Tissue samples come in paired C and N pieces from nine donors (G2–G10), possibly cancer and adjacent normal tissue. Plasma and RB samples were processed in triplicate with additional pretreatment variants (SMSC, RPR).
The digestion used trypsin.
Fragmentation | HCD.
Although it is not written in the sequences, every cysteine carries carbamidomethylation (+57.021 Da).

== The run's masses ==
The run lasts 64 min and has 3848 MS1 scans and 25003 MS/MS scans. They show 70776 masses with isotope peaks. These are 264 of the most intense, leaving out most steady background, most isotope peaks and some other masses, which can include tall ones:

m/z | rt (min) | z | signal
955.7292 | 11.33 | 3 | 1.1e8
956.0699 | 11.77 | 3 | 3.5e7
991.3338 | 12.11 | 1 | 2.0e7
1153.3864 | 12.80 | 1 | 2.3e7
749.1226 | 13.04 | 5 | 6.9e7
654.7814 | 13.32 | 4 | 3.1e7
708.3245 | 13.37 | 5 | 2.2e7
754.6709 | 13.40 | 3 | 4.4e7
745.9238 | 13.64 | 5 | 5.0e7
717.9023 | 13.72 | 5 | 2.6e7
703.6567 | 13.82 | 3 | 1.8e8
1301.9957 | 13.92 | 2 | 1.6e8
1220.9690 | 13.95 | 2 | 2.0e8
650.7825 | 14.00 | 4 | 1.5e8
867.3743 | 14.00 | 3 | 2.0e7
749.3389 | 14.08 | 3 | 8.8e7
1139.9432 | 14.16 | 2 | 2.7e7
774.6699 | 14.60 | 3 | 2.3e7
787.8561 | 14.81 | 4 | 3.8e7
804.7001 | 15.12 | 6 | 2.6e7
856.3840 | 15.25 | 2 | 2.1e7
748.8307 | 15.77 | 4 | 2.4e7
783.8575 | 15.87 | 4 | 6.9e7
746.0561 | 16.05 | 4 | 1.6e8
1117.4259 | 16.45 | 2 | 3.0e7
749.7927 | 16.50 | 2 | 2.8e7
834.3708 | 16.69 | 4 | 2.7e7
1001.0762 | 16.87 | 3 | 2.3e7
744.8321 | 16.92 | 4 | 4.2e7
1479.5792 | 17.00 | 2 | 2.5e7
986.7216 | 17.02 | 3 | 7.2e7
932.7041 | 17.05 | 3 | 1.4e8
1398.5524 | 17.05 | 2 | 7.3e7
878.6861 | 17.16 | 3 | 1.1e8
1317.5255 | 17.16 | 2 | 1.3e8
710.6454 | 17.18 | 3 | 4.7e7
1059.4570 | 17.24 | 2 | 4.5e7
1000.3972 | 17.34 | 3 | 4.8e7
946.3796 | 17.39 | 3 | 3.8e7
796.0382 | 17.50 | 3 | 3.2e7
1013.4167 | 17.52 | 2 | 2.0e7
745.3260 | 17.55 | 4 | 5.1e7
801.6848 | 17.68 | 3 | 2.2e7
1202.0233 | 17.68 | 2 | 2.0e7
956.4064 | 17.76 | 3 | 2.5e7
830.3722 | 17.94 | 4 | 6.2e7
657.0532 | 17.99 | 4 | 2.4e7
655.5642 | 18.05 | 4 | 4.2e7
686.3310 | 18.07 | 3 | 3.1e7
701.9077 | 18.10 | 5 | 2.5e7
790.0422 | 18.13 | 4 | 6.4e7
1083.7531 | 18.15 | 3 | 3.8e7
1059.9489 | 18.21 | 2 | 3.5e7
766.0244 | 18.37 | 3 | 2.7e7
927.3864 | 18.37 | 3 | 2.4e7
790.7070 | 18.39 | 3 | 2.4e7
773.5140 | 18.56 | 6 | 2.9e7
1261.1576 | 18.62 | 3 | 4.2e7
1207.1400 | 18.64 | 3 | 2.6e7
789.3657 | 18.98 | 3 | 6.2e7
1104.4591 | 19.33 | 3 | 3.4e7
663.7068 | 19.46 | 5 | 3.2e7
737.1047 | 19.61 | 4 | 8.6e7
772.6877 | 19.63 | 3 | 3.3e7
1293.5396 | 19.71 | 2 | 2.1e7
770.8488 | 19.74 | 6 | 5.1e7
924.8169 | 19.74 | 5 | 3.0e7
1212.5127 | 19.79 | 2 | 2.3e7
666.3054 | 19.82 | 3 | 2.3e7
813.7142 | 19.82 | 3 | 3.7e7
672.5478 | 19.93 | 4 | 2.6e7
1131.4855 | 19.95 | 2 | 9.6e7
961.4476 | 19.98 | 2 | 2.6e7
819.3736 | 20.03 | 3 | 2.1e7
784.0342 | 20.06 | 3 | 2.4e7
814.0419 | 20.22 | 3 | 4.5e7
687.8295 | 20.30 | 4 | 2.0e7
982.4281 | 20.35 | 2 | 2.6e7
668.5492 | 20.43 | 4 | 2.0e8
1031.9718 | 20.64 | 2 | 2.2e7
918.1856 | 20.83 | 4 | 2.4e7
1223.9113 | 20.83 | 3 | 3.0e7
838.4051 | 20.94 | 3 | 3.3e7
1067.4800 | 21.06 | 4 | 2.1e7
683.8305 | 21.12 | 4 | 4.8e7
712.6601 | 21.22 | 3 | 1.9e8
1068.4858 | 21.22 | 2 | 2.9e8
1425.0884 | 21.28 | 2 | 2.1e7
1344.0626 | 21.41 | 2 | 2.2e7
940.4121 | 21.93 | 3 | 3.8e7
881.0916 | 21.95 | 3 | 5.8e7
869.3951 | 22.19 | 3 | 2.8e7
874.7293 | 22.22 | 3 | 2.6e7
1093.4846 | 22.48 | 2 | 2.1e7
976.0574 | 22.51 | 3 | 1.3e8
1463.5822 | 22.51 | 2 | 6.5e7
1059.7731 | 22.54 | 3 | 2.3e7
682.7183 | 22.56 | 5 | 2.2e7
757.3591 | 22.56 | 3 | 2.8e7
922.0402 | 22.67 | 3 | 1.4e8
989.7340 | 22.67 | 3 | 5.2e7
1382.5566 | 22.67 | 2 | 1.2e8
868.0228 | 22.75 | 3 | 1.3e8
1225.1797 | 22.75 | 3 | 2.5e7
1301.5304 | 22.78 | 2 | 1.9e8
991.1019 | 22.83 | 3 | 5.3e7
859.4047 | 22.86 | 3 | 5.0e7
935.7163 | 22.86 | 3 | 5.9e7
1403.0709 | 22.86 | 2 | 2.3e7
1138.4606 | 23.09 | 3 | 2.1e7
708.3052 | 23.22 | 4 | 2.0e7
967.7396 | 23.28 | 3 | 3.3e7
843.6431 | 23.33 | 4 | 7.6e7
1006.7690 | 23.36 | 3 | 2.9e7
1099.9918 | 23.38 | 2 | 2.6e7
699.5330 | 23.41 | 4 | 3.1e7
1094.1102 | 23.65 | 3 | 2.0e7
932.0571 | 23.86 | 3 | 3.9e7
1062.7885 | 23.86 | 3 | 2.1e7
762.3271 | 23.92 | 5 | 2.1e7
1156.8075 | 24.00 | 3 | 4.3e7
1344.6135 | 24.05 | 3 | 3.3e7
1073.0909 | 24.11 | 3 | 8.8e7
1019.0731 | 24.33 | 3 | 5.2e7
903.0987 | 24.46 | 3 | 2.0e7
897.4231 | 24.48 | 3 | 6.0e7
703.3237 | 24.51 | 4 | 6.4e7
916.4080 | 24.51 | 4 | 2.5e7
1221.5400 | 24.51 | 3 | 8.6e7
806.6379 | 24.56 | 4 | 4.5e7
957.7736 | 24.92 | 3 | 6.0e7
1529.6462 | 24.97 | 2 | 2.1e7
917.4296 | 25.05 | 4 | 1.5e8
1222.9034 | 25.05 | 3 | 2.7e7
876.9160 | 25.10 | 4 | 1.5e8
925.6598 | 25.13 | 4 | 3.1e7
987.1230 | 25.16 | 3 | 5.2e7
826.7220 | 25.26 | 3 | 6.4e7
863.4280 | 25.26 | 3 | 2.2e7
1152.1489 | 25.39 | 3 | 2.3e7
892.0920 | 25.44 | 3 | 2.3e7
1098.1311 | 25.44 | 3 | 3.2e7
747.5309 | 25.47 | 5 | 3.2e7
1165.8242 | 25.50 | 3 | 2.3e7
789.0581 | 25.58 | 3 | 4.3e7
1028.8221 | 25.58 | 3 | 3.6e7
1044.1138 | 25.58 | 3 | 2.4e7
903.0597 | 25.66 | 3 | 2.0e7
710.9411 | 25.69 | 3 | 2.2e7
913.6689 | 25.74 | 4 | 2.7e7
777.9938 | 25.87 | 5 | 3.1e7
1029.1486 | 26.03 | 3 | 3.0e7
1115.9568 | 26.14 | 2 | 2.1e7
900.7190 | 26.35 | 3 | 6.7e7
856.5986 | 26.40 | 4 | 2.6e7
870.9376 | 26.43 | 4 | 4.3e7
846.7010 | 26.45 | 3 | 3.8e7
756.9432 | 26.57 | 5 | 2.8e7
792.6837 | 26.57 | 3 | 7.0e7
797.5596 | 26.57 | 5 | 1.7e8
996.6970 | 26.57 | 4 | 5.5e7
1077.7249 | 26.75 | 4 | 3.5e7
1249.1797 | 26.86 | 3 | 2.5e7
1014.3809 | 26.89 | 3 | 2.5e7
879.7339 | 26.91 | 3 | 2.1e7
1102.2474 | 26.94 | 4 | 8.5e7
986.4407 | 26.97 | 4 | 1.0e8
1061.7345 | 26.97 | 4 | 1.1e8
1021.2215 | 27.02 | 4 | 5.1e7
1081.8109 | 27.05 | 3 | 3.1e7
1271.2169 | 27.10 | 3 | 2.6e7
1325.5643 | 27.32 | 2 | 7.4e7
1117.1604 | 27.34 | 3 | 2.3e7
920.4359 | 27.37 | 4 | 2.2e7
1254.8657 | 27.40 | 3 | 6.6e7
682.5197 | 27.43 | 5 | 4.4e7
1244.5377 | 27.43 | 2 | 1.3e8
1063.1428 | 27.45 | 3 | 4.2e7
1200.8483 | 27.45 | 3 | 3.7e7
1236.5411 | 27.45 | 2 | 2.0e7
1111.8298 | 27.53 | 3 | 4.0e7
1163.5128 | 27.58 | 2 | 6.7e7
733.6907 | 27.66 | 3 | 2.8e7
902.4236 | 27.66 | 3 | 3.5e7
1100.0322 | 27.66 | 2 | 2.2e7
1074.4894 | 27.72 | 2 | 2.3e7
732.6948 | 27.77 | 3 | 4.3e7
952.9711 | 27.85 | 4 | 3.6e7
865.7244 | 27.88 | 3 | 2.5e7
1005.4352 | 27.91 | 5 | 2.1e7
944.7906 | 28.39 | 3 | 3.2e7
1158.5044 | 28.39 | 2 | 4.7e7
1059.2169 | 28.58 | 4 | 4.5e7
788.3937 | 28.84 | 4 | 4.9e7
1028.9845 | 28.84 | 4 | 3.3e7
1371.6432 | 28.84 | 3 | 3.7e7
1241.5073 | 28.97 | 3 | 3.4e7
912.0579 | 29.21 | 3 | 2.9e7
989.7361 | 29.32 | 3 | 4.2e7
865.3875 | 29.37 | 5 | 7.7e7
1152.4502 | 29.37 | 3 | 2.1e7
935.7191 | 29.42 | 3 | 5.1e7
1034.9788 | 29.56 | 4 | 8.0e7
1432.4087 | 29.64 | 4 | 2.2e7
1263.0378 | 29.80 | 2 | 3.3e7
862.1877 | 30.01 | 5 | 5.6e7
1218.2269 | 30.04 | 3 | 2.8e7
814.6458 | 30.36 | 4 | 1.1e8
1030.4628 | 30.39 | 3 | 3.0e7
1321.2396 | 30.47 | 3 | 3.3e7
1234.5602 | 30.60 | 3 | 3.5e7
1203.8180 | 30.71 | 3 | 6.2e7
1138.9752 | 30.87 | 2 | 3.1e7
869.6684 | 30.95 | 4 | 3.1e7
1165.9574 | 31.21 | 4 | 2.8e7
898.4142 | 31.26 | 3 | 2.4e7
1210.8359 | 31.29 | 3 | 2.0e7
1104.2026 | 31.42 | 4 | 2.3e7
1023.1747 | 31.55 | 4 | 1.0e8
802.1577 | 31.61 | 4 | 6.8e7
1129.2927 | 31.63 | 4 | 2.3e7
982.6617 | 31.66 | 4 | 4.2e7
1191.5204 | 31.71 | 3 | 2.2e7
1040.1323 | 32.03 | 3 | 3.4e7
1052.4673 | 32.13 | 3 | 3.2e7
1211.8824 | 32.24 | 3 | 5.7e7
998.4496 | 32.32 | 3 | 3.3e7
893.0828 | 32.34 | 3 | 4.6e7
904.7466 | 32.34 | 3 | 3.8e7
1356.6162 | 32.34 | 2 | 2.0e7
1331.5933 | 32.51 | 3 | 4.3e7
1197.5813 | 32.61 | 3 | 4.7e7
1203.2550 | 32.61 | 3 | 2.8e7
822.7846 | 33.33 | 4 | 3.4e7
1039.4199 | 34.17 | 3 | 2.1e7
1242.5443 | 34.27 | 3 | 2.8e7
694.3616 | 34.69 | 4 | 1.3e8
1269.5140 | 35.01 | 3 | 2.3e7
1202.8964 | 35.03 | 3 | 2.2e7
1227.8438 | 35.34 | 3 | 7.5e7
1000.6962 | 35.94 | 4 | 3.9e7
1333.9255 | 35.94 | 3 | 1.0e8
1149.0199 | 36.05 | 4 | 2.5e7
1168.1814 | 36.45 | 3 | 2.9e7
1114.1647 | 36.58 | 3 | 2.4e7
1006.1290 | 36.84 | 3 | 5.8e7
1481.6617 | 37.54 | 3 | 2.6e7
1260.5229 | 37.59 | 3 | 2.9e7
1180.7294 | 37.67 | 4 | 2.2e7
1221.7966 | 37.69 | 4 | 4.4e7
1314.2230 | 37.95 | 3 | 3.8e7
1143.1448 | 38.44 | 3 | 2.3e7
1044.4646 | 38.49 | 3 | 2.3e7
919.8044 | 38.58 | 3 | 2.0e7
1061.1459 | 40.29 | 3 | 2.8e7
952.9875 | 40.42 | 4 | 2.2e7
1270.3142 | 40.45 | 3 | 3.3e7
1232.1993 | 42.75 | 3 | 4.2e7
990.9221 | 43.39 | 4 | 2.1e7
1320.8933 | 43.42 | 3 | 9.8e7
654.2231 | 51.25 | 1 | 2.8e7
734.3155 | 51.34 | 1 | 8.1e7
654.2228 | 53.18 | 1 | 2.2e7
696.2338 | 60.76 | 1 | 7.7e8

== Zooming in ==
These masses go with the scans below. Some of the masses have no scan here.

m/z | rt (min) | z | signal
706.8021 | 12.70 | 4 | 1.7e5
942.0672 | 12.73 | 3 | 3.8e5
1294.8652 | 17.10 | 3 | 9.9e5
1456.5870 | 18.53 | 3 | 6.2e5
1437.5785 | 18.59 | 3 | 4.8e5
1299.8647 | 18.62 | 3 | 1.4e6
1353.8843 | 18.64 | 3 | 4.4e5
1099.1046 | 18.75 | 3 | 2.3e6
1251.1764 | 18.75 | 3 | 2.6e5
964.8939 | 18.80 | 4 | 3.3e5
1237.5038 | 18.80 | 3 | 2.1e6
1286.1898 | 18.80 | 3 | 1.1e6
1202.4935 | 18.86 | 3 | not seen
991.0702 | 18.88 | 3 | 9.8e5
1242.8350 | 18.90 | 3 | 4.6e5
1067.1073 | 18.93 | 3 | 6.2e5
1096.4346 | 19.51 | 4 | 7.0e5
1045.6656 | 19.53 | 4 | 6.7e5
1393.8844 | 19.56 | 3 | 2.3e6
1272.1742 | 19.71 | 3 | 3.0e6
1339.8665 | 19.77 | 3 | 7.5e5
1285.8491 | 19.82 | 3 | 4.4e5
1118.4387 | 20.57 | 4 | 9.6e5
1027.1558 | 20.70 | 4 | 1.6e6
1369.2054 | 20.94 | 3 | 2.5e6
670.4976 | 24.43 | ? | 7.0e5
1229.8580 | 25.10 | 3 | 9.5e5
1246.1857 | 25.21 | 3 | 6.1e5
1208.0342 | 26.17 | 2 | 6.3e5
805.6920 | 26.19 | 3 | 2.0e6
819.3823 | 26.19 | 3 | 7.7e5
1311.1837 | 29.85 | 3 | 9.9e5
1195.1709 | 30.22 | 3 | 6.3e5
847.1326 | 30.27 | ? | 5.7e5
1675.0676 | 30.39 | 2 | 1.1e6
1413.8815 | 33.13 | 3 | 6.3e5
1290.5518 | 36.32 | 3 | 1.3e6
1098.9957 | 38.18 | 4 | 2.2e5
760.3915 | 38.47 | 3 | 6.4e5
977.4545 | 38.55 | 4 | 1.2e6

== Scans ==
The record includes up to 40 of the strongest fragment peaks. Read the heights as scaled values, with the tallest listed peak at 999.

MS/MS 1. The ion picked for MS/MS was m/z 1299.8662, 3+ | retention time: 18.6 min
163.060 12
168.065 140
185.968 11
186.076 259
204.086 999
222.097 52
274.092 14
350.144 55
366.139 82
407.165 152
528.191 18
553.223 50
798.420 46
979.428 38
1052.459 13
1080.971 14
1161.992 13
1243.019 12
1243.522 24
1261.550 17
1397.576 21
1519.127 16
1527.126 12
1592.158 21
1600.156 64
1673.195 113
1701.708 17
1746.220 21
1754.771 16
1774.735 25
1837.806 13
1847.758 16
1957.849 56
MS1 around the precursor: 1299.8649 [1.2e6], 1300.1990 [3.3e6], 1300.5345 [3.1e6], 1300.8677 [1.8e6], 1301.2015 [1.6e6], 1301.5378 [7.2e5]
Top candidate: unidentified

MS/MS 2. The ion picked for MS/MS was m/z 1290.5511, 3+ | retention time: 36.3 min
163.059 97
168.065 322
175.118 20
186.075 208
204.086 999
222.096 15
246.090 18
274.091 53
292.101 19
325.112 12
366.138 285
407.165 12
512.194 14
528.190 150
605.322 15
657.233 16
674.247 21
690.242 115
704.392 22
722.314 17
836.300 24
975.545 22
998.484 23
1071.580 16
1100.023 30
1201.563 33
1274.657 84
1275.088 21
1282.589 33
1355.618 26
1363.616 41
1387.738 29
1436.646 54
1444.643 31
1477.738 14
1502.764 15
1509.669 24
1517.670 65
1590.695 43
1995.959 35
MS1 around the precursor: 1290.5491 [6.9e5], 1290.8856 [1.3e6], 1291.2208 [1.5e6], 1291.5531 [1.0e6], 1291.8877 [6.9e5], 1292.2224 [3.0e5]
Top candidate: NMTFDLPSDATVVLNR with an N-glycan of about 2077 Da, composition not settled (prob. 90%)
Identified fragments:
163.059 97 ?
168.065 322 HexNAc-2H2O oxonium
175.118 20 y1
186.075 208 HexNAc-H2O oxonium
204.086 999 HexNAc oxonium
222.096 15 ?
246.090 18 b2
274.091 53 ?
292.101 19 ?
325.112 12 ?
366.138 285 HexHexNAc oxonium
407.165 12 ?
512.194 14 HexHexNAcFuc oxonium
528.190 150 Hex2HexNAc oxonium
605.322 15 ?
657.233 16 ?
674.247 21 ?
690.242 115 ?
704.392 22 ?
722.314 17 b6
836.300 24 ?
975.545 22 ?
998.484 23 Y1^2
1071.580 16 y10
1100.023 30 Y2^2
1201.563 33 ?
1274.657 84 ?
1275.088 21 ?
1282.589 33 ?
1355.618 26 ?
1363.616 41 ?
1387.738 29 ?
1436.646 54 ?
1444.643 31 ?
1477.738 14 ?
1502.764 15 ?
1509.669 24 ?
1517.670 65 ?
1590.695 43 ?
1995.959 35 Y1

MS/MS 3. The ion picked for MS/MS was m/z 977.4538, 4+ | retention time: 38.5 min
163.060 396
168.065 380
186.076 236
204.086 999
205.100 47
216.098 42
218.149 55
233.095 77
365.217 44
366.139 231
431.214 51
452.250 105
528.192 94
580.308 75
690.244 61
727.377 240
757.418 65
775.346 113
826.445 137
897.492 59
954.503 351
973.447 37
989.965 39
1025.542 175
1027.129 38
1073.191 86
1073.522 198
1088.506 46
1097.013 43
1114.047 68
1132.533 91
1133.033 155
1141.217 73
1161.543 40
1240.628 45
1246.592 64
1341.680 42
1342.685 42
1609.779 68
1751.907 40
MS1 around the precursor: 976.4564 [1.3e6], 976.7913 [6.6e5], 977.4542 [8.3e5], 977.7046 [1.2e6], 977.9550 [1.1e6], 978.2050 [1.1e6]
Top candidate: unknown

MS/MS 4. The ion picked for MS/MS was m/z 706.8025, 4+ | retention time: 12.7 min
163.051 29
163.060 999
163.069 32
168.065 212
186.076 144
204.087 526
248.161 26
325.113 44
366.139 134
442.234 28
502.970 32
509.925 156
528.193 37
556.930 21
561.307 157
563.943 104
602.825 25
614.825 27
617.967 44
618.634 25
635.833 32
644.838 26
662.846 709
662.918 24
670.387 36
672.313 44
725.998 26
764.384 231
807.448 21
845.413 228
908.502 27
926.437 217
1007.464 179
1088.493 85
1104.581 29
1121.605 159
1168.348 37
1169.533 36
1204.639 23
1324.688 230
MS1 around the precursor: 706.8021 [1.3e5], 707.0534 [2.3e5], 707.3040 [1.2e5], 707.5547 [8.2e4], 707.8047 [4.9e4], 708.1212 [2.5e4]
Top candidate: N(HexNAc2Hex8)VTHHVSVTK (prob. 90%)
Identified fragments:
163.051 29 ?
163.060 999 ?
163.069 32 ?
168.065 212 HexNAc-2H2O oxonium
186.076 144 HexNAc-H2O oxonium
204.087 526 HexNAc oxonium
248.161 26 y2
325.113 44 ?
366.139 134 HexHexNAc oxonium
442.234 28 Y1^3
502.970 32 ?
509.925 156 Y2^3
528.193 37 Hex2HexNAc oxonium
556.930 21 ?
561.307 157 Y0^2
563.943 104 Y3^3
602.825 25 ?
614.825 27 ?
617.967 44 Y4^3
618.634 25 ?
635.833 32 ?
644.838 26 ?
662.846 709 Y1^2
662.918 24 ?
670.387 36 y6
672.313 44 ?
725.998 26 ?
764.384 231 Y2^2
807.448 21 y7
845.413 228 Y3^2
908.502 27 y8
926.437 217 Y4^2
1007.464 179 Y5^2
1088.493 85 ?
1104.581 29 ?
1121.605 159 Y0
1168.348 37 ?
1169.533 36 ?
1204.639 23 ?
1324.688 230 Y1

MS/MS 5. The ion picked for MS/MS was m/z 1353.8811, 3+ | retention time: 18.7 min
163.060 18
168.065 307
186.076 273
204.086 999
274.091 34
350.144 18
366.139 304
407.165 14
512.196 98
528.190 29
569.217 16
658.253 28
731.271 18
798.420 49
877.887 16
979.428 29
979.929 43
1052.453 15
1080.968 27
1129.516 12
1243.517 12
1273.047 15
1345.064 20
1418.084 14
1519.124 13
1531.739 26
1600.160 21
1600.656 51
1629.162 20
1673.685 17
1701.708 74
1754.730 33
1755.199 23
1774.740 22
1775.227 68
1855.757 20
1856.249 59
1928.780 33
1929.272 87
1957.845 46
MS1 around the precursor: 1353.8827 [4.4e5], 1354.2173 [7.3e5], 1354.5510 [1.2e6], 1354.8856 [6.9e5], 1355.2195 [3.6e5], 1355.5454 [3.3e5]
Top candidate: no confident match

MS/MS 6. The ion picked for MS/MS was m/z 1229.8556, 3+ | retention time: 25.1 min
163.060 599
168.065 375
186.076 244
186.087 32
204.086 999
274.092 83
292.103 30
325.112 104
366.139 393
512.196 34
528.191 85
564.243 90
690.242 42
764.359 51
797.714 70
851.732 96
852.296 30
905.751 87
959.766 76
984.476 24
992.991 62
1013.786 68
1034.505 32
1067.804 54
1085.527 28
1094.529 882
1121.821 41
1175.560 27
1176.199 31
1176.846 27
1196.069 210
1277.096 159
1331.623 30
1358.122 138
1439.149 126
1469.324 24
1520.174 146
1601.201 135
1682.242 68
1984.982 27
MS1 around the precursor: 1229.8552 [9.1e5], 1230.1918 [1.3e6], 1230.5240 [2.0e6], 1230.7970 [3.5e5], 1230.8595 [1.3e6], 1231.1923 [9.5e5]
Top candidate: no confident match

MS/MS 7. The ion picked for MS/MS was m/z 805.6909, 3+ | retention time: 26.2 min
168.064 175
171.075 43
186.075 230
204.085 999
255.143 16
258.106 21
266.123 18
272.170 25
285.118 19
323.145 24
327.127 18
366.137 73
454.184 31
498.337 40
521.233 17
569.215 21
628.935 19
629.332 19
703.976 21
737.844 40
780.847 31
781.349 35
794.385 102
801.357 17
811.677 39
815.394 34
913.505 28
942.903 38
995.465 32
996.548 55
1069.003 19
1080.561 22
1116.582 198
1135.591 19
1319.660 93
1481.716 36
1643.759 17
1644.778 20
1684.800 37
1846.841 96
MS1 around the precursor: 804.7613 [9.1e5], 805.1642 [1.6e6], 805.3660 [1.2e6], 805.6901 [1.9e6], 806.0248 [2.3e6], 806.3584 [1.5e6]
Top candidate: N(HexNAc5Hex3)VSDIIPR (prob. 90%)
Identified fragments:
168.064 175 HexNAc-2H2O oxonium
171.075 43 ?
186.075 230 HexNAc-H2O oxonium
204.085 999 HexNAc oxonium
255.143 16 y2-NH3
258.106 21 ?
266.123 18 ?
272.170 25 y2
285.118 19 ?
323.145 24 ?
327.127 18 ?
366.137 73 HexHexNAc oxonium
454.184 31 ?
498.337 40 y4
521.233 17 ?
569.215 21 ?
628.935 19 ?
629.332 19 ?
703.976 21 ?
737.844 40 ?
780.847 31 ?
781.349 35 ?
794.385 102 ?
801.357 17 ?
811.677 39 ?
815.394 34 ?
913.505 28 Y0
942.903 38 ?
995.465 32 ?
996.548 55 ?
1069.003 19 ?
1080.561 22 ?
1116.582 198 Y1
1135.591 19 ?
1319.660 93 Y2
1481.716 36 Y3
1643.759 17 Y4
1644.778 20 ?
1684.800 37 ?
1846.841 96 ?

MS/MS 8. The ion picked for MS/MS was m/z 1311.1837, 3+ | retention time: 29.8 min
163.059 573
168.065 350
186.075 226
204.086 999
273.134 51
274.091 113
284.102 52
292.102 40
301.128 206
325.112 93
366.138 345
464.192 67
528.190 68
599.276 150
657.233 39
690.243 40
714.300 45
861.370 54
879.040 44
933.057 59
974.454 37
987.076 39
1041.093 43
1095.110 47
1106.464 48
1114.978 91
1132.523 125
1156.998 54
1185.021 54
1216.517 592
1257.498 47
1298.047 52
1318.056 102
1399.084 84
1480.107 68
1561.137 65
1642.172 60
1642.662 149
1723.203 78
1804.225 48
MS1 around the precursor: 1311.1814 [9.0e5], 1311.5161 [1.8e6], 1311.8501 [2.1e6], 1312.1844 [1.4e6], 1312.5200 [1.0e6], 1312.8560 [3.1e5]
Top candidate: YHYNGSLM(ox)DGTLFDSSYSR, glycosylated (about 1703 Da of glycan, composition uncertain) (prob. 90%)
Identified fragments:
163.059 573 ?
168.065 350 HexNAc-2H2O oxonium
186.075 226 HexNAc-H2O oxonium
204.086 999 HexNAc oxonium
273.134 51 a2
274.091 113 ?
284.102 52 ?
292.102 40 ?
301.128 206 b2
325.112 93 ?
366.138 345 HexHexNAc oxonium
464.192 67 b3
528.190 68 Hex2HexNAc oxonium
599.276 150 y5
657.233 39 ?
690.243 40 ?
714.300 45 y6
861.370 54 y7
879.040 44 Y2^3
933.057 59 Y3^3
974.454 37 y8
987.076 39 Y4^3
1041.093 43 Y5^3
1095.110 47 ?
1106.464 48 ?
1114.978 91 Y0^2
1132.523 125 y10
1156.998 54 ?
1185.021 54 ?
1216.517 592 Y1^2
1257.498 47 ?
1298.047 52 ?
1318.056 102 Y2^2
1399.084 84 Y3^2
1480.107 68 Y4^2
1561.137 65 Y5^2
1642.172 60 ?
1642.662 149 ?
1723.203 78 ?
1804.225 48 ?

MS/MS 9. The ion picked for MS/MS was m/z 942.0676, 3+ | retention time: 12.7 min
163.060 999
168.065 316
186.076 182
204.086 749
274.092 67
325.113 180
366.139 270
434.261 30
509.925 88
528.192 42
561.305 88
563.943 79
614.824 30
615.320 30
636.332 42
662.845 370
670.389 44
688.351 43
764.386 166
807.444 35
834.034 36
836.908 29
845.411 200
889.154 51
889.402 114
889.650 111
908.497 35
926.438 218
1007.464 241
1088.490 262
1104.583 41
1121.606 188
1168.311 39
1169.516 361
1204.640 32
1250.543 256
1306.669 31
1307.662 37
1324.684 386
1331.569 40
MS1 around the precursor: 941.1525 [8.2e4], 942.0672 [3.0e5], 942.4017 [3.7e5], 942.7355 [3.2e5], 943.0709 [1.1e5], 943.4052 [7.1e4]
Top candidate: NVTHHVSVTK carrying about 1703 Da of N-glycan of unsettled composition (prob. 90%)
Identified fragments:
163.060 999 ?
168.065 316 HexNAc-2H2O oxonium
186.076 182 HexNAc-H2O oxonium
204.086 749 HexNAc oxonium
274.092 67 ?
325.113 180 ?
366.139 270 HexHexNAc oxonium
434.261 30 y4
509.925 88 Y2^3
528.192 42 Hex2HexNAc oxonium
561.305 88 Y0^2
563.943 79 Y3^3
614.824 30 ?
615.320 30 ?
636.332 42 ?
662.845 370 Y1^2
670.389 44 y6
688.351 43 b6
764.386 166 Y2^2
807.444 35 y7
834.034 36 ?
836.908 29 ?
845.411 200 Y3^2
889.154 51 ?
889.402 114 ?
889.650 111 ?
908.497 35 y8
926.438 218 Y4^2
1007.464 241 Y5^2
1088.490 262 ?
1104.583 41 ?
1121.606 188 Y0
1168.311 39 ?
1169.516 361 ?
1204.640 32 ?
1250.543 256 ?
1306.669 31 ?
1307.662 37 ?
1324.684 386 Y1
1331.569 40 ?

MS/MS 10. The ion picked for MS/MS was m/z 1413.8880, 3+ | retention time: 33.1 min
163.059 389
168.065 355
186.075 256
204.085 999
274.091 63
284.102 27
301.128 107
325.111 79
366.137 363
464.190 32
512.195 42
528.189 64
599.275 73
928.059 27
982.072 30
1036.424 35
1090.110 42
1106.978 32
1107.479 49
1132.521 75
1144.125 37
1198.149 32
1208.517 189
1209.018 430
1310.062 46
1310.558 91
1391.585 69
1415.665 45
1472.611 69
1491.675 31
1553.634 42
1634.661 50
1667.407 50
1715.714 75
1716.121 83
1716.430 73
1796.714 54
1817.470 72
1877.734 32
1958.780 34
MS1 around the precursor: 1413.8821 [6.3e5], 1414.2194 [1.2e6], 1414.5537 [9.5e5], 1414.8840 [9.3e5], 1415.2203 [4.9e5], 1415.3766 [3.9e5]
Top candidate: YHYNGSLMDGTLFDSSYSR carrying about 2027 Da of N-glycan of unsettled composition (prob. 90%)
Identified fragments:
163.059 389 ?
168.065 355 HexNAc-2H2O oxonium
186.075 256 HexNAc-H2O oxonium
204.085 999 HexNAc oxonium
274.091 63 ?
284.102 27 ?
301.128 107 b2
325.111 79 ?
366.137 363 HexHexNAc oxonium
464.190 32 b3
512.195 42 ?
528.189 64 Hex2HexNAc oxonium
599.275 73 y5
928.059 27 ?
982.072 30 ?
1036.424 35 ?
1090.110 42 ?
1106.978 32 Y0^2
1107.479 49 Y0^2 M+1
1132.521 75 y10
1144.125 37 ?
1198.149 32 ?
1208.517 189 Y1^2
1209.018 430 Y1^2 M+1
1310.062 46 Y2^2
1310.558 91 Y2^2 M+1
1391.585 69 ?
1415.665 45 ?
1472.611 69 ?
1491.675 31 y13
1553.634 42 ?
1634.661 50 ?
1667.407 50 ?
1715.714 75 ?
1716.121 83 ?
1716.430 73 ?
1796.714 54 ?
1817.470 72 ?
1877.734 32 ?
1958.780 34 ?

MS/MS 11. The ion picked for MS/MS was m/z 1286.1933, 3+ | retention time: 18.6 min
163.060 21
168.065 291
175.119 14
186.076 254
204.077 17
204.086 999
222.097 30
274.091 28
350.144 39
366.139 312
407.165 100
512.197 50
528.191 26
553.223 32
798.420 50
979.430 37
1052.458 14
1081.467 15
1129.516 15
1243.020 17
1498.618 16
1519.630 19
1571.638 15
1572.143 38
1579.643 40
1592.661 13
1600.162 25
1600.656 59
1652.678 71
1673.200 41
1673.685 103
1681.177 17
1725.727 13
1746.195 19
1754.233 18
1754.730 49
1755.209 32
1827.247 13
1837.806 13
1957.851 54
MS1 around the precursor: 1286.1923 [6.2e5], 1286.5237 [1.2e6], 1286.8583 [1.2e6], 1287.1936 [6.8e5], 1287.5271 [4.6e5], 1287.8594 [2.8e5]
Top candidate: GYYNQSEDGSHTLQR with an N-glycan of about 2102 Da, composition not settled (prob. 90%)
Identified fragments:
163.060 21 ?
168.065 291 HexNAc-2H2O oxonium
175.119 14 y1
186.076 254 HexNAc-H2O oxonium
204.077 17 ?
204.086 999 HexNAc oxonium
222.097 30 ?
274.091 28 ?
350.144 39 ?
366.139 312 HexHexNAc oxonium
407.165 100 ?
512.197 50 HexHexNAcFuc oxonium
528.191 26 Hex2HexNAc oxonium
553.223 32 ?
798.420 50 y7
979.430 37 Y1^2
1052.458 14 Y1+Fuc^2
1081.467 15 ?
1129.516 15 y10
1243.020 17 Y4^2
1498.618 16 ?
1519.630 19 ?
1571.638 15 ?
1572.143 38 ?
1579.643 40 ?
1592.661 13 ?
1600.162 25 ?
1600.656 59 ?
1652.678 71 ?
1673.200 41 ?
1673.685 103 ?
1681.177 17 ?
1725.727 13 ?
1746.195 19 ?
1754.233 18 ?
1754.730 49 ?
1755.209 32 ?
1827.247 13 ?
1837.806 13 ?
1957.851 54 Y1

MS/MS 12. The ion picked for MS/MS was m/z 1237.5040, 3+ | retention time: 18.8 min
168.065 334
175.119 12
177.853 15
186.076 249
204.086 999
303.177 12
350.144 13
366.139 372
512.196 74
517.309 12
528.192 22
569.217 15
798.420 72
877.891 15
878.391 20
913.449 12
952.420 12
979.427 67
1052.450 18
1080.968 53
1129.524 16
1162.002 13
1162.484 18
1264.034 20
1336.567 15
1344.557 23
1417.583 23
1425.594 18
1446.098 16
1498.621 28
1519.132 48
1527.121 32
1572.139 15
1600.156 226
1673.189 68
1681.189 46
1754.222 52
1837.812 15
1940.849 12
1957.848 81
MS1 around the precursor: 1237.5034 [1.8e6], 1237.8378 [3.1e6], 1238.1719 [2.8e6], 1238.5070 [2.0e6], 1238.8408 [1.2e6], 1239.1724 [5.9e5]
Top candidate: GYYNQSEDGSHTLQR, glycosylated (about 1956 Da of glycan, composition uncertain) (prob. 90%)
Identified fragments:
168.065 334 HexNAc-2H2O oxonium
175.119 12 y1
177.853 15 ?
186.076 249 HexNAc-H2O oxonium
204.086 999 HexNAc oxonium
303.177 12 y2
350.144 13 ?
366.139 372 HexHexNAc oxonium
512.196 74 HexHexNAcFuc oxonium
517.309 12 y4
528.192 22 Hex2HexNAc oxonium
569.217 15 ?
798.420 72 y7
877.891 15 Y0^2
878.391 20 Y0^2 M+1
913.449 12 y8
952.420 12 ?
979.427 67 Y1^2
1052.450 18 Y1+Fuc^2
1080.968 53 Y2^2
1129.524 16 y10
1162.002 13 Y3^2
1162.484 18 ?
1264.034 20 ?
1336.567 15 ?
1344.557 23 ?
1417.583 23 ?
1425.594 18 ?
1446.098 16 ?
1498.621 28 ?
1519.132 48 ?
1527.121 32 ?
1572.139 15 ?
1600.156 226 ?
1673.189 68 ?
1681.189 46 ?
1754.222 52 ?
1837.812 15 ?
1940.849 12 ?
1957.848 81 Y1

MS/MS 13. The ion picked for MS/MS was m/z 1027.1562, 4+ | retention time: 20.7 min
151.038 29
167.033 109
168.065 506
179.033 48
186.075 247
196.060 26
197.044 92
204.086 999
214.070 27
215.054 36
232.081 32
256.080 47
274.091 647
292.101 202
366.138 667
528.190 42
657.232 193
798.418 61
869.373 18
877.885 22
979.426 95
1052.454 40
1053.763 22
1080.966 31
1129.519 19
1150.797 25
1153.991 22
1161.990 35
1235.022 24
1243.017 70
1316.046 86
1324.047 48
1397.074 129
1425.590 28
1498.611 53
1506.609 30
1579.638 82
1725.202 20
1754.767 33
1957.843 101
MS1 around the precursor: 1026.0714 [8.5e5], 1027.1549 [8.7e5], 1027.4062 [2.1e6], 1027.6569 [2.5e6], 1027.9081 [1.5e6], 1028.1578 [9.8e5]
Top candidate: no reliable match

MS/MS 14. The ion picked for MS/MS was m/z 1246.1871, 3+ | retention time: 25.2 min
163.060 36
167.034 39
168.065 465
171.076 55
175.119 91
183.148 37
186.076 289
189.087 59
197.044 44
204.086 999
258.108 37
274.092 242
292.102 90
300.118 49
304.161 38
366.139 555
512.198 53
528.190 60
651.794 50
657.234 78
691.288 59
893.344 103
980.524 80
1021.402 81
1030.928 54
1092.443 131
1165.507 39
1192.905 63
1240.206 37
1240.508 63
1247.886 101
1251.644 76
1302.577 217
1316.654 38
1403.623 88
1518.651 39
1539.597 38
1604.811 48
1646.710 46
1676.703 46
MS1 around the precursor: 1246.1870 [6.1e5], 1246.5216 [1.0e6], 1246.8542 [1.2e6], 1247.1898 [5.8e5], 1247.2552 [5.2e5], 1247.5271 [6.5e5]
Top candidate: TSSSSSSDSSTNLHSPNPSDDGADTPLAQSDEEEER (prob. 90%)
Identified fragments:
163.060 36 ?
167.034 39 ?
168.065 465 ?
171.076 55 b2-H2O
175.119 91 y1
183.148 37 ?
186.076 289 ?
189.087 59 b2
197.044 44 ?
204.086 999 ?
258.108 37 b3-H2O
274.092 242 ?
292.102 90 ?
300.118 49 int. PSD
304.161 38 y2
366.139 555 ?
512.198 53 ?
528.190 60 ?
651.794 50 y11^2
657.234 78 ?
691.288 59 y5
893.344 103 y7
980.524 80 ?
1021.402 81 y8
1030.928 54 y19^2
1092.443 131 y9
1165.507 39 ?
1192.905 63 ?
1240.206 37 ?
1240.508 63 precursor-NH3^3
1247.886 101 ?
1251.644 76 ?
1302.577 217 y11
1316.654 38 ?
1403.623 88 y12
1518.651 39 y13
1539.597 38 ?
1604.811 48 ?
1646.710 46 y15
1676.703 46 b17

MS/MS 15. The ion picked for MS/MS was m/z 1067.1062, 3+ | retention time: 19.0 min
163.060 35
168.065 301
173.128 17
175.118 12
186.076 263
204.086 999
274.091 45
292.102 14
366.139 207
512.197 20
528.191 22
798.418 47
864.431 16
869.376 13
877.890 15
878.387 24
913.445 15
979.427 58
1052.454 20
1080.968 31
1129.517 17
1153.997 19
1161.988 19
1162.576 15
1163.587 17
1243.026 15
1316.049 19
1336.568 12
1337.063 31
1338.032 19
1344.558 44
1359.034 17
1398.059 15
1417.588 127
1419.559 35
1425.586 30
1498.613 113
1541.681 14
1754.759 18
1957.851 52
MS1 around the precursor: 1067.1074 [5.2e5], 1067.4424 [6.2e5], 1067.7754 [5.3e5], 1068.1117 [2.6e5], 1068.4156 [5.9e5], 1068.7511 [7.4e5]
Top candidate: GYYNQSEDGSHTLQR carrying about 1445 Da of N-glycan of unsettled composition (prob. 90%)
Identified fragments:
163.060 35 ?
168.065 301 HexNAc-2H2O oxonium
173.128 17 ?
175.118 12 y1
186.076 263 HexNAc-H2O oxonium
204.086 999 HexNAc oxonium
274.091 45 ?
292.102 14 ?
366.139 207 HexHexNAc oxonium
512.197 20 HexHexNAcFuc oxonium
528.191 22 Hex2HexNAc oxonium
798.418 47 y7
864.431 16 ?
869.376 13 ?
877.890 15 Y0^2
878.387 24 Y0^2 M+1
913.445 15 y8
979.427 58 Y1^2
1052.454 20 Y1+Fuc^2
1080.968 31 Y2^2
1129.517 17 y10
1153.997 19 Y2+Fuc^2
1161.988 19 Y3^2
1162.576 15 ?
1163.587 17 ?
1243.026 15 Y4^2
1316.049 19 ?
1336.568 12 ?
1337.063 31 ?
1338.032 19 ?
1344.558 44 ?
1359.034 17 ?
1398.059 15 ?
1417.588 127 ?
1419.559 35 ?
1425.586 30 ?
1498.613 113 ?
1541.681 14 ?
1754.759 18 Y0
1957.851 52 Y1

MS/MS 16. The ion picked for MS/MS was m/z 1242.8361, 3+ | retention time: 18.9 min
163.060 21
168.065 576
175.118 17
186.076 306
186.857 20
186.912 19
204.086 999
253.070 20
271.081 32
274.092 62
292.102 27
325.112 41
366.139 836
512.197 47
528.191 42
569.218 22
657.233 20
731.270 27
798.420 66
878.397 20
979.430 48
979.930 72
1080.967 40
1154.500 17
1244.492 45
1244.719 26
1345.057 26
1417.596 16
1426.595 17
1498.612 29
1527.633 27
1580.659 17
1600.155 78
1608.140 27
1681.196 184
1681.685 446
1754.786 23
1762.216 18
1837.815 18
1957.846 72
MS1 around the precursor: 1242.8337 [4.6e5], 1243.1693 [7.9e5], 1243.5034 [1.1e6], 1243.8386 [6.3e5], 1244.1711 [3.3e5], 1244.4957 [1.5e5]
Top candidate: none found

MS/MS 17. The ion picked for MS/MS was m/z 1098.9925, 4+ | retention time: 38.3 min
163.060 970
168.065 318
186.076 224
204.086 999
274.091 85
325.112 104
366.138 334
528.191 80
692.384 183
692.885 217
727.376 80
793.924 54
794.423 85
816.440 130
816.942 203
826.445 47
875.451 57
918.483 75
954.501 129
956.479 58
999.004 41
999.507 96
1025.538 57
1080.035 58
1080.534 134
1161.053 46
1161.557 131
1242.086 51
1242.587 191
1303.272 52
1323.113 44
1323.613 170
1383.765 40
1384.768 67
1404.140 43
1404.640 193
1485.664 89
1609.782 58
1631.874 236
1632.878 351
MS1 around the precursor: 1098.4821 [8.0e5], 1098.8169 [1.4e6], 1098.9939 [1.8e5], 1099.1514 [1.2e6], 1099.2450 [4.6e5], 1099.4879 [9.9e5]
Top candidate: none found

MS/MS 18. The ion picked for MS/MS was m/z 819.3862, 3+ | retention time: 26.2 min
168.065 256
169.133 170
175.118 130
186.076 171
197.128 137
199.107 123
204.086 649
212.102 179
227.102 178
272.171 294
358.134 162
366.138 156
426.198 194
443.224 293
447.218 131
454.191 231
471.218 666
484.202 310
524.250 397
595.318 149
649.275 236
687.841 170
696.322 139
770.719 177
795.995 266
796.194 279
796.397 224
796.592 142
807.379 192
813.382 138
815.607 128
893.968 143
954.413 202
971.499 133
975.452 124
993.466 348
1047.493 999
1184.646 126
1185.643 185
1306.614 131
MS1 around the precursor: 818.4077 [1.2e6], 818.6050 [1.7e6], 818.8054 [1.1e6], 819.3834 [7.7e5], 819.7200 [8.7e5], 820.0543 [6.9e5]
Top candidate: AGDNIPEEQPVASTPTTVSDGENK (prob. 90%)
Identified fragments:
168.065 256 ?
169.133 170 int. PV-CO
175.118 130 ?
186.076 171 ?
197.128 137 int. PV
199.107 123 int. TP
204.086 649 ?
212.102 179 ?
227.102 178 int. PE
272.171 294 ?
358.134 162 b4
366.138 156 ?
426.198 194 ?
443.224 293 a5
447.218 131 y4
454.191 231 b5-NH3
471.218 666 b5
484.202 310 int. PEEQ
524.250 397 y10^2
595.318 149 ?
649.275 236 y6
687.841 170 ?
696.322 139 ?
770.719 177 ?
795.995 266 ?
796.194 279 ?
796.397 224 ?
796.592 142 ?
807.379 192 y16-NH3^2
813.382 138 precursor-H2O^3
815.607 128 ?
893.968 143 ?
954.413 202 b9
971.499 133 ?
975.452 124 ?
993.466 348 y19^2
1047.493 999 y10
1184.646 126 ?
1185.643 185 ?
1306.614 131 y13

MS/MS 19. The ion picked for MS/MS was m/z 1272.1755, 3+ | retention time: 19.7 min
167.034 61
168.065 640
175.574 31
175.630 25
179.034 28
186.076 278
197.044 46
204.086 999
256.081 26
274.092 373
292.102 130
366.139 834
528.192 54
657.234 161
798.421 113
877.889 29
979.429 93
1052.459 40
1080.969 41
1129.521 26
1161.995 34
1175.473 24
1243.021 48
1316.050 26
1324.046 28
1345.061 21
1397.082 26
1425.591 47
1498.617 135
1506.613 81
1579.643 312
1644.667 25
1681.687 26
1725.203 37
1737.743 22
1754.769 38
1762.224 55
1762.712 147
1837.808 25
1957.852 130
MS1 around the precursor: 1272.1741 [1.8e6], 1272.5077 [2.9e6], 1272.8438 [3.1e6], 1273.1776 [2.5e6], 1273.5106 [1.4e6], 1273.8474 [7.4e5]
Top candidate: unidentified

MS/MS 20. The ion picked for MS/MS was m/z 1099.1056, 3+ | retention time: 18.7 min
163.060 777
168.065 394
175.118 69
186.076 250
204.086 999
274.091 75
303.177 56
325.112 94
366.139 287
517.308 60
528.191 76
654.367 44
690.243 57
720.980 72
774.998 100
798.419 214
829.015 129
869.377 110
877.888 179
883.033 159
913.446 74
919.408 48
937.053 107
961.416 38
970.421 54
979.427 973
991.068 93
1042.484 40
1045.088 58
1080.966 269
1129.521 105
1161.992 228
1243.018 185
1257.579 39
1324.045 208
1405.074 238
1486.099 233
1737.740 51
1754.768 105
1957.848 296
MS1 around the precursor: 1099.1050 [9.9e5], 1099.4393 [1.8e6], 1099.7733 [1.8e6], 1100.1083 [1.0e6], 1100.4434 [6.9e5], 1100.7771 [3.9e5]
Top candidate: GYYNQSEDGSHTLQR, glycosylated (about 1541 Da of glycan, composition uncertain) (prob. 90%)
Identified fragments:
163.060 777 ?
168.065 394 HexNAc-2H2O oxonium
175.118 69 y1
186.076 250 HexNAc-H2O oxonium
204.086 999 HexNAc oxonium
274.091 75 ?
303.177 56 y2
325.112 94 ?
366.139 287 HexHexNAc oxonium
517.308 60 y4
528.191 76 Hex2HexNAc oxonium
654.367 44 y5
690.243 57 ?
720.980 72 Y2^3
774.998 100 Y3^3
798.419 214 y7
829.015 129 Y4^3
869.377 110 ?
877.888 179 Y0^2
883.033 159 Y5^3
913.446 74 y8
919.408 48 ?
937.053 107 ?
961.416 38 ?
970.421 54 ?
979.427 973 Y1^2
991.068 93 ?
1042.484 40 y9
1045.088 58 ?
1080.966 269 Y2^2
1129.521 105 y10
1161.992 228 Y3^2
1243.018 185 Y4^2
1257.579 39 y11
1324.045 208 Y5^2
1405.074 238 ?
1486.099 233 ?
1737.740 51 ?
1754.768 105 Y0
1957.848 296 Y1

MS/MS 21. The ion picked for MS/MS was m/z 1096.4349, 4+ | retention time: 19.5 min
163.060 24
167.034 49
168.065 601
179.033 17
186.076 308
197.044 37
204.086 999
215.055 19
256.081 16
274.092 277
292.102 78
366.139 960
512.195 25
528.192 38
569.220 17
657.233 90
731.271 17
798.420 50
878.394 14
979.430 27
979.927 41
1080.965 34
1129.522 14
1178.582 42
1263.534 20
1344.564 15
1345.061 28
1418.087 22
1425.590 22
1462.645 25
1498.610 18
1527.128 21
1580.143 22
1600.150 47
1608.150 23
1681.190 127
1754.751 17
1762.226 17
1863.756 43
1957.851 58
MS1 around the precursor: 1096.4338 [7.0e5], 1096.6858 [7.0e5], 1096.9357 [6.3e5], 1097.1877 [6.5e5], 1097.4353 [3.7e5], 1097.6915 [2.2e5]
Top candidate: unassigned

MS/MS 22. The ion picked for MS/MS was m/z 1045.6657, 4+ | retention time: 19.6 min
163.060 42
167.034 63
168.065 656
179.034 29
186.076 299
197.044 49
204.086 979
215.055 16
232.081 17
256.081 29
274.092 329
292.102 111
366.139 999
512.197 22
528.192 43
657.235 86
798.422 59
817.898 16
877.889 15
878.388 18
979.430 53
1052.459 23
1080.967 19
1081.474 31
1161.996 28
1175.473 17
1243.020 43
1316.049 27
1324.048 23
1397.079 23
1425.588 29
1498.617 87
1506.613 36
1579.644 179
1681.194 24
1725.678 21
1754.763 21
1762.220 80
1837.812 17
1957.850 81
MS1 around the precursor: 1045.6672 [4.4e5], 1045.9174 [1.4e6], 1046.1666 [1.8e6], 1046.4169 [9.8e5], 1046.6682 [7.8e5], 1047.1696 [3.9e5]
Top candidate: unassigned

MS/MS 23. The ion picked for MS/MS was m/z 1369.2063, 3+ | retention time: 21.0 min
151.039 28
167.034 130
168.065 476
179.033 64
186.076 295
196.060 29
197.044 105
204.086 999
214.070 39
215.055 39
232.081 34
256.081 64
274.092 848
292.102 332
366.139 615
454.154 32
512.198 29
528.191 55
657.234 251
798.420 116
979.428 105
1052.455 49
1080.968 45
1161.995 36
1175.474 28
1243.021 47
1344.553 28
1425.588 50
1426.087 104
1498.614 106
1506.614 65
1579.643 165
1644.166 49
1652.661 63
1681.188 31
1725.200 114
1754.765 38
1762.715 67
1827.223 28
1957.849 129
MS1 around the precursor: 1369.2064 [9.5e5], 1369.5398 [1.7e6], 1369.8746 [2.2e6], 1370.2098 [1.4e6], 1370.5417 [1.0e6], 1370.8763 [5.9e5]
Top candidate: unknown

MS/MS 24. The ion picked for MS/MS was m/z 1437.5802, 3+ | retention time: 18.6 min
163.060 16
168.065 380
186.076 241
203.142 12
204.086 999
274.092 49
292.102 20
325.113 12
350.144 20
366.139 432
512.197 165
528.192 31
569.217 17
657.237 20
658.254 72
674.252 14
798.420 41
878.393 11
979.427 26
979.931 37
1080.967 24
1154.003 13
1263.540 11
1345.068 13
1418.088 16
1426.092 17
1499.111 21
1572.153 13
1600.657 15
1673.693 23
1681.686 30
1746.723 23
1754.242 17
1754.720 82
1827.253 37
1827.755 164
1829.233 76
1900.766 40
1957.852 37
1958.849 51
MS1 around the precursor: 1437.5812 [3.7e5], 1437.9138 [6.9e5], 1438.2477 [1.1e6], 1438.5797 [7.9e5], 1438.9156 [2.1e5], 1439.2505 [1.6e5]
Top candidate: no reliable match

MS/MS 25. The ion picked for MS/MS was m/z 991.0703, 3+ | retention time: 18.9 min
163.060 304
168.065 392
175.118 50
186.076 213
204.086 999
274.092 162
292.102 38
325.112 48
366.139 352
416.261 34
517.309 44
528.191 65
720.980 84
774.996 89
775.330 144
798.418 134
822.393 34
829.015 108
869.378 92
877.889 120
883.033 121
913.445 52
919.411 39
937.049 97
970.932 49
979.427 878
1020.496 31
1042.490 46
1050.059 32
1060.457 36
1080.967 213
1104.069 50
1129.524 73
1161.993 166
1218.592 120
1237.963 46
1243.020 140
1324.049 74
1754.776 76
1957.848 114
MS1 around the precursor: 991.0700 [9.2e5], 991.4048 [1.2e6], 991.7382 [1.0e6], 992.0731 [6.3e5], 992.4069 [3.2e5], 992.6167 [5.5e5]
Top candidate: GYYNQSEDGSHTLQR with an N-glycan of about 1216 Da, composition not settled (prob. 90%)
Identified fragments:
163.060 304 ?
168.065 392 HexNAc-2H2O oxonium
175.118 50 y1
186.076 213 HexNAc-H2O oxonium
204.086 999 HexNAc oxonium
274.092 162 ?
292.102 38 ?
325.112 48 ?
366.139 352 HexHexNAc oxonium
416.261 34 y3
517.309 44 y4
528.191 65 Hex2HexNAc oxonium
720.980 84 Y2^3
774.996 89 Y3^3
775.330 144 Y3^3 M+1
798.418 134 y7
822.393 34 ?
829.015 108 Y4^3
869.378 92 ?
877.889 120 Y0^2
883.033 121 Y5^3
913.445 52 y8
919.411 39 ?
937.049 97 ?
970.932 49 ?
979.427 878 Y1^2
1020.496 31 ?
1042.490 46 y9
1050.059 32 ?
1060.457 36 ?
1080.967 213 Y2^2
1104.069 50 ?
1129.524 73 y10
1161.993 166 Y3^2
1218.592 120 ?
1237.963 46 ?
1243.020 140 Y4^2
1324.049 74 Y5^2
1754.776 76 Y0
1957.848 114 Y1

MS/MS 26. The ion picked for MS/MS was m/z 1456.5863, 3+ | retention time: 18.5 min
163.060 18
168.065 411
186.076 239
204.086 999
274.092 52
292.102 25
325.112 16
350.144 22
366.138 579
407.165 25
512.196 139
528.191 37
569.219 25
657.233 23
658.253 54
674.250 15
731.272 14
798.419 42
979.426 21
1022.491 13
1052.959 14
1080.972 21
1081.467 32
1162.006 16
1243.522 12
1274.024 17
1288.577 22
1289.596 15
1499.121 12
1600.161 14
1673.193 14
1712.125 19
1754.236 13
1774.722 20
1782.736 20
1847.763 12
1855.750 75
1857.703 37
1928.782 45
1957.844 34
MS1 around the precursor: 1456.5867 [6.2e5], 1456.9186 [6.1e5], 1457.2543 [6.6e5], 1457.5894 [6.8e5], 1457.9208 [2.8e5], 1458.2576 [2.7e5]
Top candidate: unidentified

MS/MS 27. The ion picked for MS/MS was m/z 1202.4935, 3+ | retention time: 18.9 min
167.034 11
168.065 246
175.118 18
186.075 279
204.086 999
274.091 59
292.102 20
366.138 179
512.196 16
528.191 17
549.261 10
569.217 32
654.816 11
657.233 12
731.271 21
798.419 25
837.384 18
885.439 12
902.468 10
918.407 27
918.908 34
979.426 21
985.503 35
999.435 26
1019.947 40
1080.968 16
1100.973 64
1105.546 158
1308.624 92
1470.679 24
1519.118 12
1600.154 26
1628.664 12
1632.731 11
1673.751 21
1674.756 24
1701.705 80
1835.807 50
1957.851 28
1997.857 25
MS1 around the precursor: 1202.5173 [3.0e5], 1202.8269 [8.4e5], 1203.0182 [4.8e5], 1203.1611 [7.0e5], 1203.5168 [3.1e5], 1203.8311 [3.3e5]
Top candidate: unknown

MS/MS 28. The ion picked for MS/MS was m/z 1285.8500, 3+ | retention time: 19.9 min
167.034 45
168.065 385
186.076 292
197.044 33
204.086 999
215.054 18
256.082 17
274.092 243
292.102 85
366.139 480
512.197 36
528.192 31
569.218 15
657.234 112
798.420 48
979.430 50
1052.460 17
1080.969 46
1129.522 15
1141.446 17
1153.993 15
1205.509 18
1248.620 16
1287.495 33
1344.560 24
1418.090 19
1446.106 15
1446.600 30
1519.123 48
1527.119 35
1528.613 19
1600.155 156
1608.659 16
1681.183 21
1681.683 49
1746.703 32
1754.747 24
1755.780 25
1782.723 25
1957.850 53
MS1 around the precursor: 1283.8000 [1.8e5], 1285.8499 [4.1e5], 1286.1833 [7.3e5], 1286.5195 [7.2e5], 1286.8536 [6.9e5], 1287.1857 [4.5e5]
Top candidate: no confident match

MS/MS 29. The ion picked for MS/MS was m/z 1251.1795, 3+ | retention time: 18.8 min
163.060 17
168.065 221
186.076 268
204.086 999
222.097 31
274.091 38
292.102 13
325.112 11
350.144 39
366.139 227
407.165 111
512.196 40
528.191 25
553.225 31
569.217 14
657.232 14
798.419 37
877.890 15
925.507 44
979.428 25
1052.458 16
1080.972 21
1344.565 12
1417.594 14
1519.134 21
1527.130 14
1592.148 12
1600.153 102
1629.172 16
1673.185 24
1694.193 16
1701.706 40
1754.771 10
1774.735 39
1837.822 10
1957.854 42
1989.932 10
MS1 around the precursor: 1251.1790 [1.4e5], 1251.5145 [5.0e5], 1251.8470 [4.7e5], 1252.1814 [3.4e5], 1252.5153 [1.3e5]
Top candidate: no peptide assigned

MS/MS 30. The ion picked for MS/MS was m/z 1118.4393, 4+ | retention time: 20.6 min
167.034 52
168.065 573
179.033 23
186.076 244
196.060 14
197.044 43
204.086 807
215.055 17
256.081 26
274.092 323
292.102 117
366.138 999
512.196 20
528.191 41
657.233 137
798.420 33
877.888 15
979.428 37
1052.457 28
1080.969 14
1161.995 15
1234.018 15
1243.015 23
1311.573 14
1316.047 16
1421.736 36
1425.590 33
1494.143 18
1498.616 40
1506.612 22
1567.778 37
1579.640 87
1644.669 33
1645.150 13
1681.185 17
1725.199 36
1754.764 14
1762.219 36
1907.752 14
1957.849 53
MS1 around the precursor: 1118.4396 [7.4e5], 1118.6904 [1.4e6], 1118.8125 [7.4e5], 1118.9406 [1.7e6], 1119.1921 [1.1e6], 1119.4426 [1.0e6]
Top candidate: none found

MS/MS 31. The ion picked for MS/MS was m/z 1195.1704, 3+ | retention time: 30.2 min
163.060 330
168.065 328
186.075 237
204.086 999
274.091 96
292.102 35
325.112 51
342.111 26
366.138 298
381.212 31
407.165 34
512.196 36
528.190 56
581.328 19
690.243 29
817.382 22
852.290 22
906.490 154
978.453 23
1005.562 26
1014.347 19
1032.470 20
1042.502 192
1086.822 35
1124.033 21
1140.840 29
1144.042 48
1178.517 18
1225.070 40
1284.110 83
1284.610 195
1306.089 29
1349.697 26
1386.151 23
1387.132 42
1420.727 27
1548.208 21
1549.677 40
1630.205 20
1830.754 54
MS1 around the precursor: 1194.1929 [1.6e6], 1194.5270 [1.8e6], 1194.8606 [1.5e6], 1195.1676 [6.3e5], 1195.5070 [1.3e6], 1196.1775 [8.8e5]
Top candidate: SNSTAATNEVPEVTVFSK plus an N-glycan near 1703 Da; its composition is open (prob. 90%)
Identified fragments:
163.060 330 ?
168.065 328 HexNAc-2H2O oxonium
186.075 237 HexNAc-H2O oxonium
204.086 999 HexNAc oxonium
274.091 96 ?
292.102 35 ?
325.112 51 ?
342.111 26 ?
366.138 298 HexHexNAc oxonium
381.212 31 y3
407.165 34 ?
512.196 36 ?
528.190 56 Hex2HexNAc oxonium
581.328 19 y5
690.243 29 ?
817.382 22 ?
852.290 22 ?
906.490 154 y8
978.453 23 ?
1005.562 26 y9
1014.347 19 ?
1032.470 20 ?
1042.502 192 Y1^2
1086.822 35 ?
1124.033 21 ?
1140.840 29 ?
1144.042 48 Y2^2
1178.517 18 ?
1225.070 40 Y3^2
1284.110 83 ?
1284.610 195 ?
1306.089 29 Y4^2
1349.697 26 y12
1386.151 23 ?
1387.132 42 Y5^2
1420.727 27 y13
1548.208 21 ?
1549.677 40 ?
1630.205 20 ?
1830.754 54 ?

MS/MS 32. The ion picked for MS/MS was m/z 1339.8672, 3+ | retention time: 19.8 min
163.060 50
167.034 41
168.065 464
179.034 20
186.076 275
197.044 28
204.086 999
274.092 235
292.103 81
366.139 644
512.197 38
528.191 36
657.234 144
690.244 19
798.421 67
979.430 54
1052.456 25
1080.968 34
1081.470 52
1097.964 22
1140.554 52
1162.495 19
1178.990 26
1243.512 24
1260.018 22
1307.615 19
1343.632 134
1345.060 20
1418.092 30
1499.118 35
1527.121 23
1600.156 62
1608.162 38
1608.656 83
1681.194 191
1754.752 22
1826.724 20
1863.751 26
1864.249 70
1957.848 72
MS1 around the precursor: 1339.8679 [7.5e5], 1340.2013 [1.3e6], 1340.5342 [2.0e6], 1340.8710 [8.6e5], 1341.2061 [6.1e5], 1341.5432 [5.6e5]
Top candidate: unknown

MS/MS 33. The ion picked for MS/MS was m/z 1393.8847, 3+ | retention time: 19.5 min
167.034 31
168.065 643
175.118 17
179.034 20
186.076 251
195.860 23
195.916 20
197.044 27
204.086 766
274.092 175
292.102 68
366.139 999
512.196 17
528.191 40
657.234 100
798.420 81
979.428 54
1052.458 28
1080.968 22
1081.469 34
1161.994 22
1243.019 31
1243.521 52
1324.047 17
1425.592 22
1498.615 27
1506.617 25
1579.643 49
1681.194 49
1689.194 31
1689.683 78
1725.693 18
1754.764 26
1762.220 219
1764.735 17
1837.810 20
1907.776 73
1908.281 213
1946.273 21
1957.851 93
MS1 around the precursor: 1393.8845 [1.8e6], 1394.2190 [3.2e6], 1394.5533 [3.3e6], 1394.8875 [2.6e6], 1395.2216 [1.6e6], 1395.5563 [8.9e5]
Top candidate: no reliable match

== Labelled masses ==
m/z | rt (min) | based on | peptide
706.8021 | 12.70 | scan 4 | N(HexNAc2Hex8)VTHHVSVTK
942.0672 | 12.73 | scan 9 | NVTHHVSVTK carrying about 1703 Da of N-glycan of unsettled composition
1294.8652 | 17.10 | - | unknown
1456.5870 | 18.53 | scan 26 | unknown
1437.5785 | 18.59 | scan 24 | unknown
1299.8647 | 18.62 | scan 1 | unknown
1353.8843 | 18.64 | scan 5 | unknown
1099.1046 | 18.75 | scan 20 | GYYNQSEDGSHTLQR plus an N-glycan near 1541 Da; its composition is open
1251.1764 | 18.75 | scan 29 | unknown
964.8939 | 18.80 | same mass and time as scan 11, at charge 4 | GYYNQSEDGSHTLQR with an N-glycan of about 2102 Da, composition not settled
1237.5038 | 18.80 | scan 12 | GYYNQSEDGSHTLQR carrying about 1956 Da of N-glycan of unsettled composition
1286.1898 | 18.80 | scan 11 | GYYNQSEDGSHTLQR with an N-glycan of about 2102 Da, composition not settled
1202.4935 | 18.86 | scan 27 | unknown
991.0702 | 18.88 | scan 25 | GYYNQSEDGSHTLQR, glycosylated (about 1216 Da of glycan, composition uncertain)
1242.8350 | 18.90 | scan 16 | unknown
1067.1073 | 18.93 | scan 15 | GYYNQSEDGSHTLQR plus an N-glycan near 1445 Da; its composition is open
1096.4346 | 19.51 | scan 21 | unknown
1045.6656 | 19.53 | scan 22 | unknown
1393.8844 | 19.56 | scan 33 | unknown
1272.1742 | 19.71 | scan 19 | unknown
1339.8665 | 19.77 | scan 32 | unknown
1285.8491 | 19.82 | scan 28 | unknown
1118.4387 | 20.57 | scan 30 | unknown
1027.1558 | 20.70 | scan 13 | unknown
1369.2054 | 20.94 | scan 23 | unknown
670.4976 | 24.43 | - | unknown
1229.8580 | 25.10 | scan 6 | unknown
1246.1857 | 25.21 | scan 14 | TSSSSSSDSSTNLHSPNPSDDGADTPLAQSDEEEER
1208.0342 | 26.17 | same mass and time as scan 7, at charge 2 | N(HexNAc5Hex3)VSDIIPR
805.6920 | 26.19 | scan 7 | N(HexNAc5Hex3)VSDIIPR
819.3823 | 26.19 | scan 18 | AGDNIPEEQPVASTPTTVSDGENK
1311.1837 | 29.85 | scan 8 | YHYNGSLM(ox)DGTLFDSSYSR plus an N-glycan near 1703 Da; its composition is open
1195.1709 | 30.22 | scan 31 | SNSTAATNEVPEVTVFSK carrying about 1703 Da of N-glycan of unsettled composition
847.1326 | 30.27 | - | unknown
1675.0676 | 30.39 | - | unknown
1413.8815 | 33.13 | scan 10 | YHYNGSLMDGTLFDSSYSR plus an N-glycan near 2027 Da; its composition is open
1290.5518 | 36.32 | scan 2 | NMTFDLPSDATVVLNR plus an N-glycan near 2077 Da; its composition is open
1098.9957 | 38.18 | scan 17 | unknown
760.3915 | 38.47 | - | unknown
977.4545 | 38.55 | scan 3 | unknown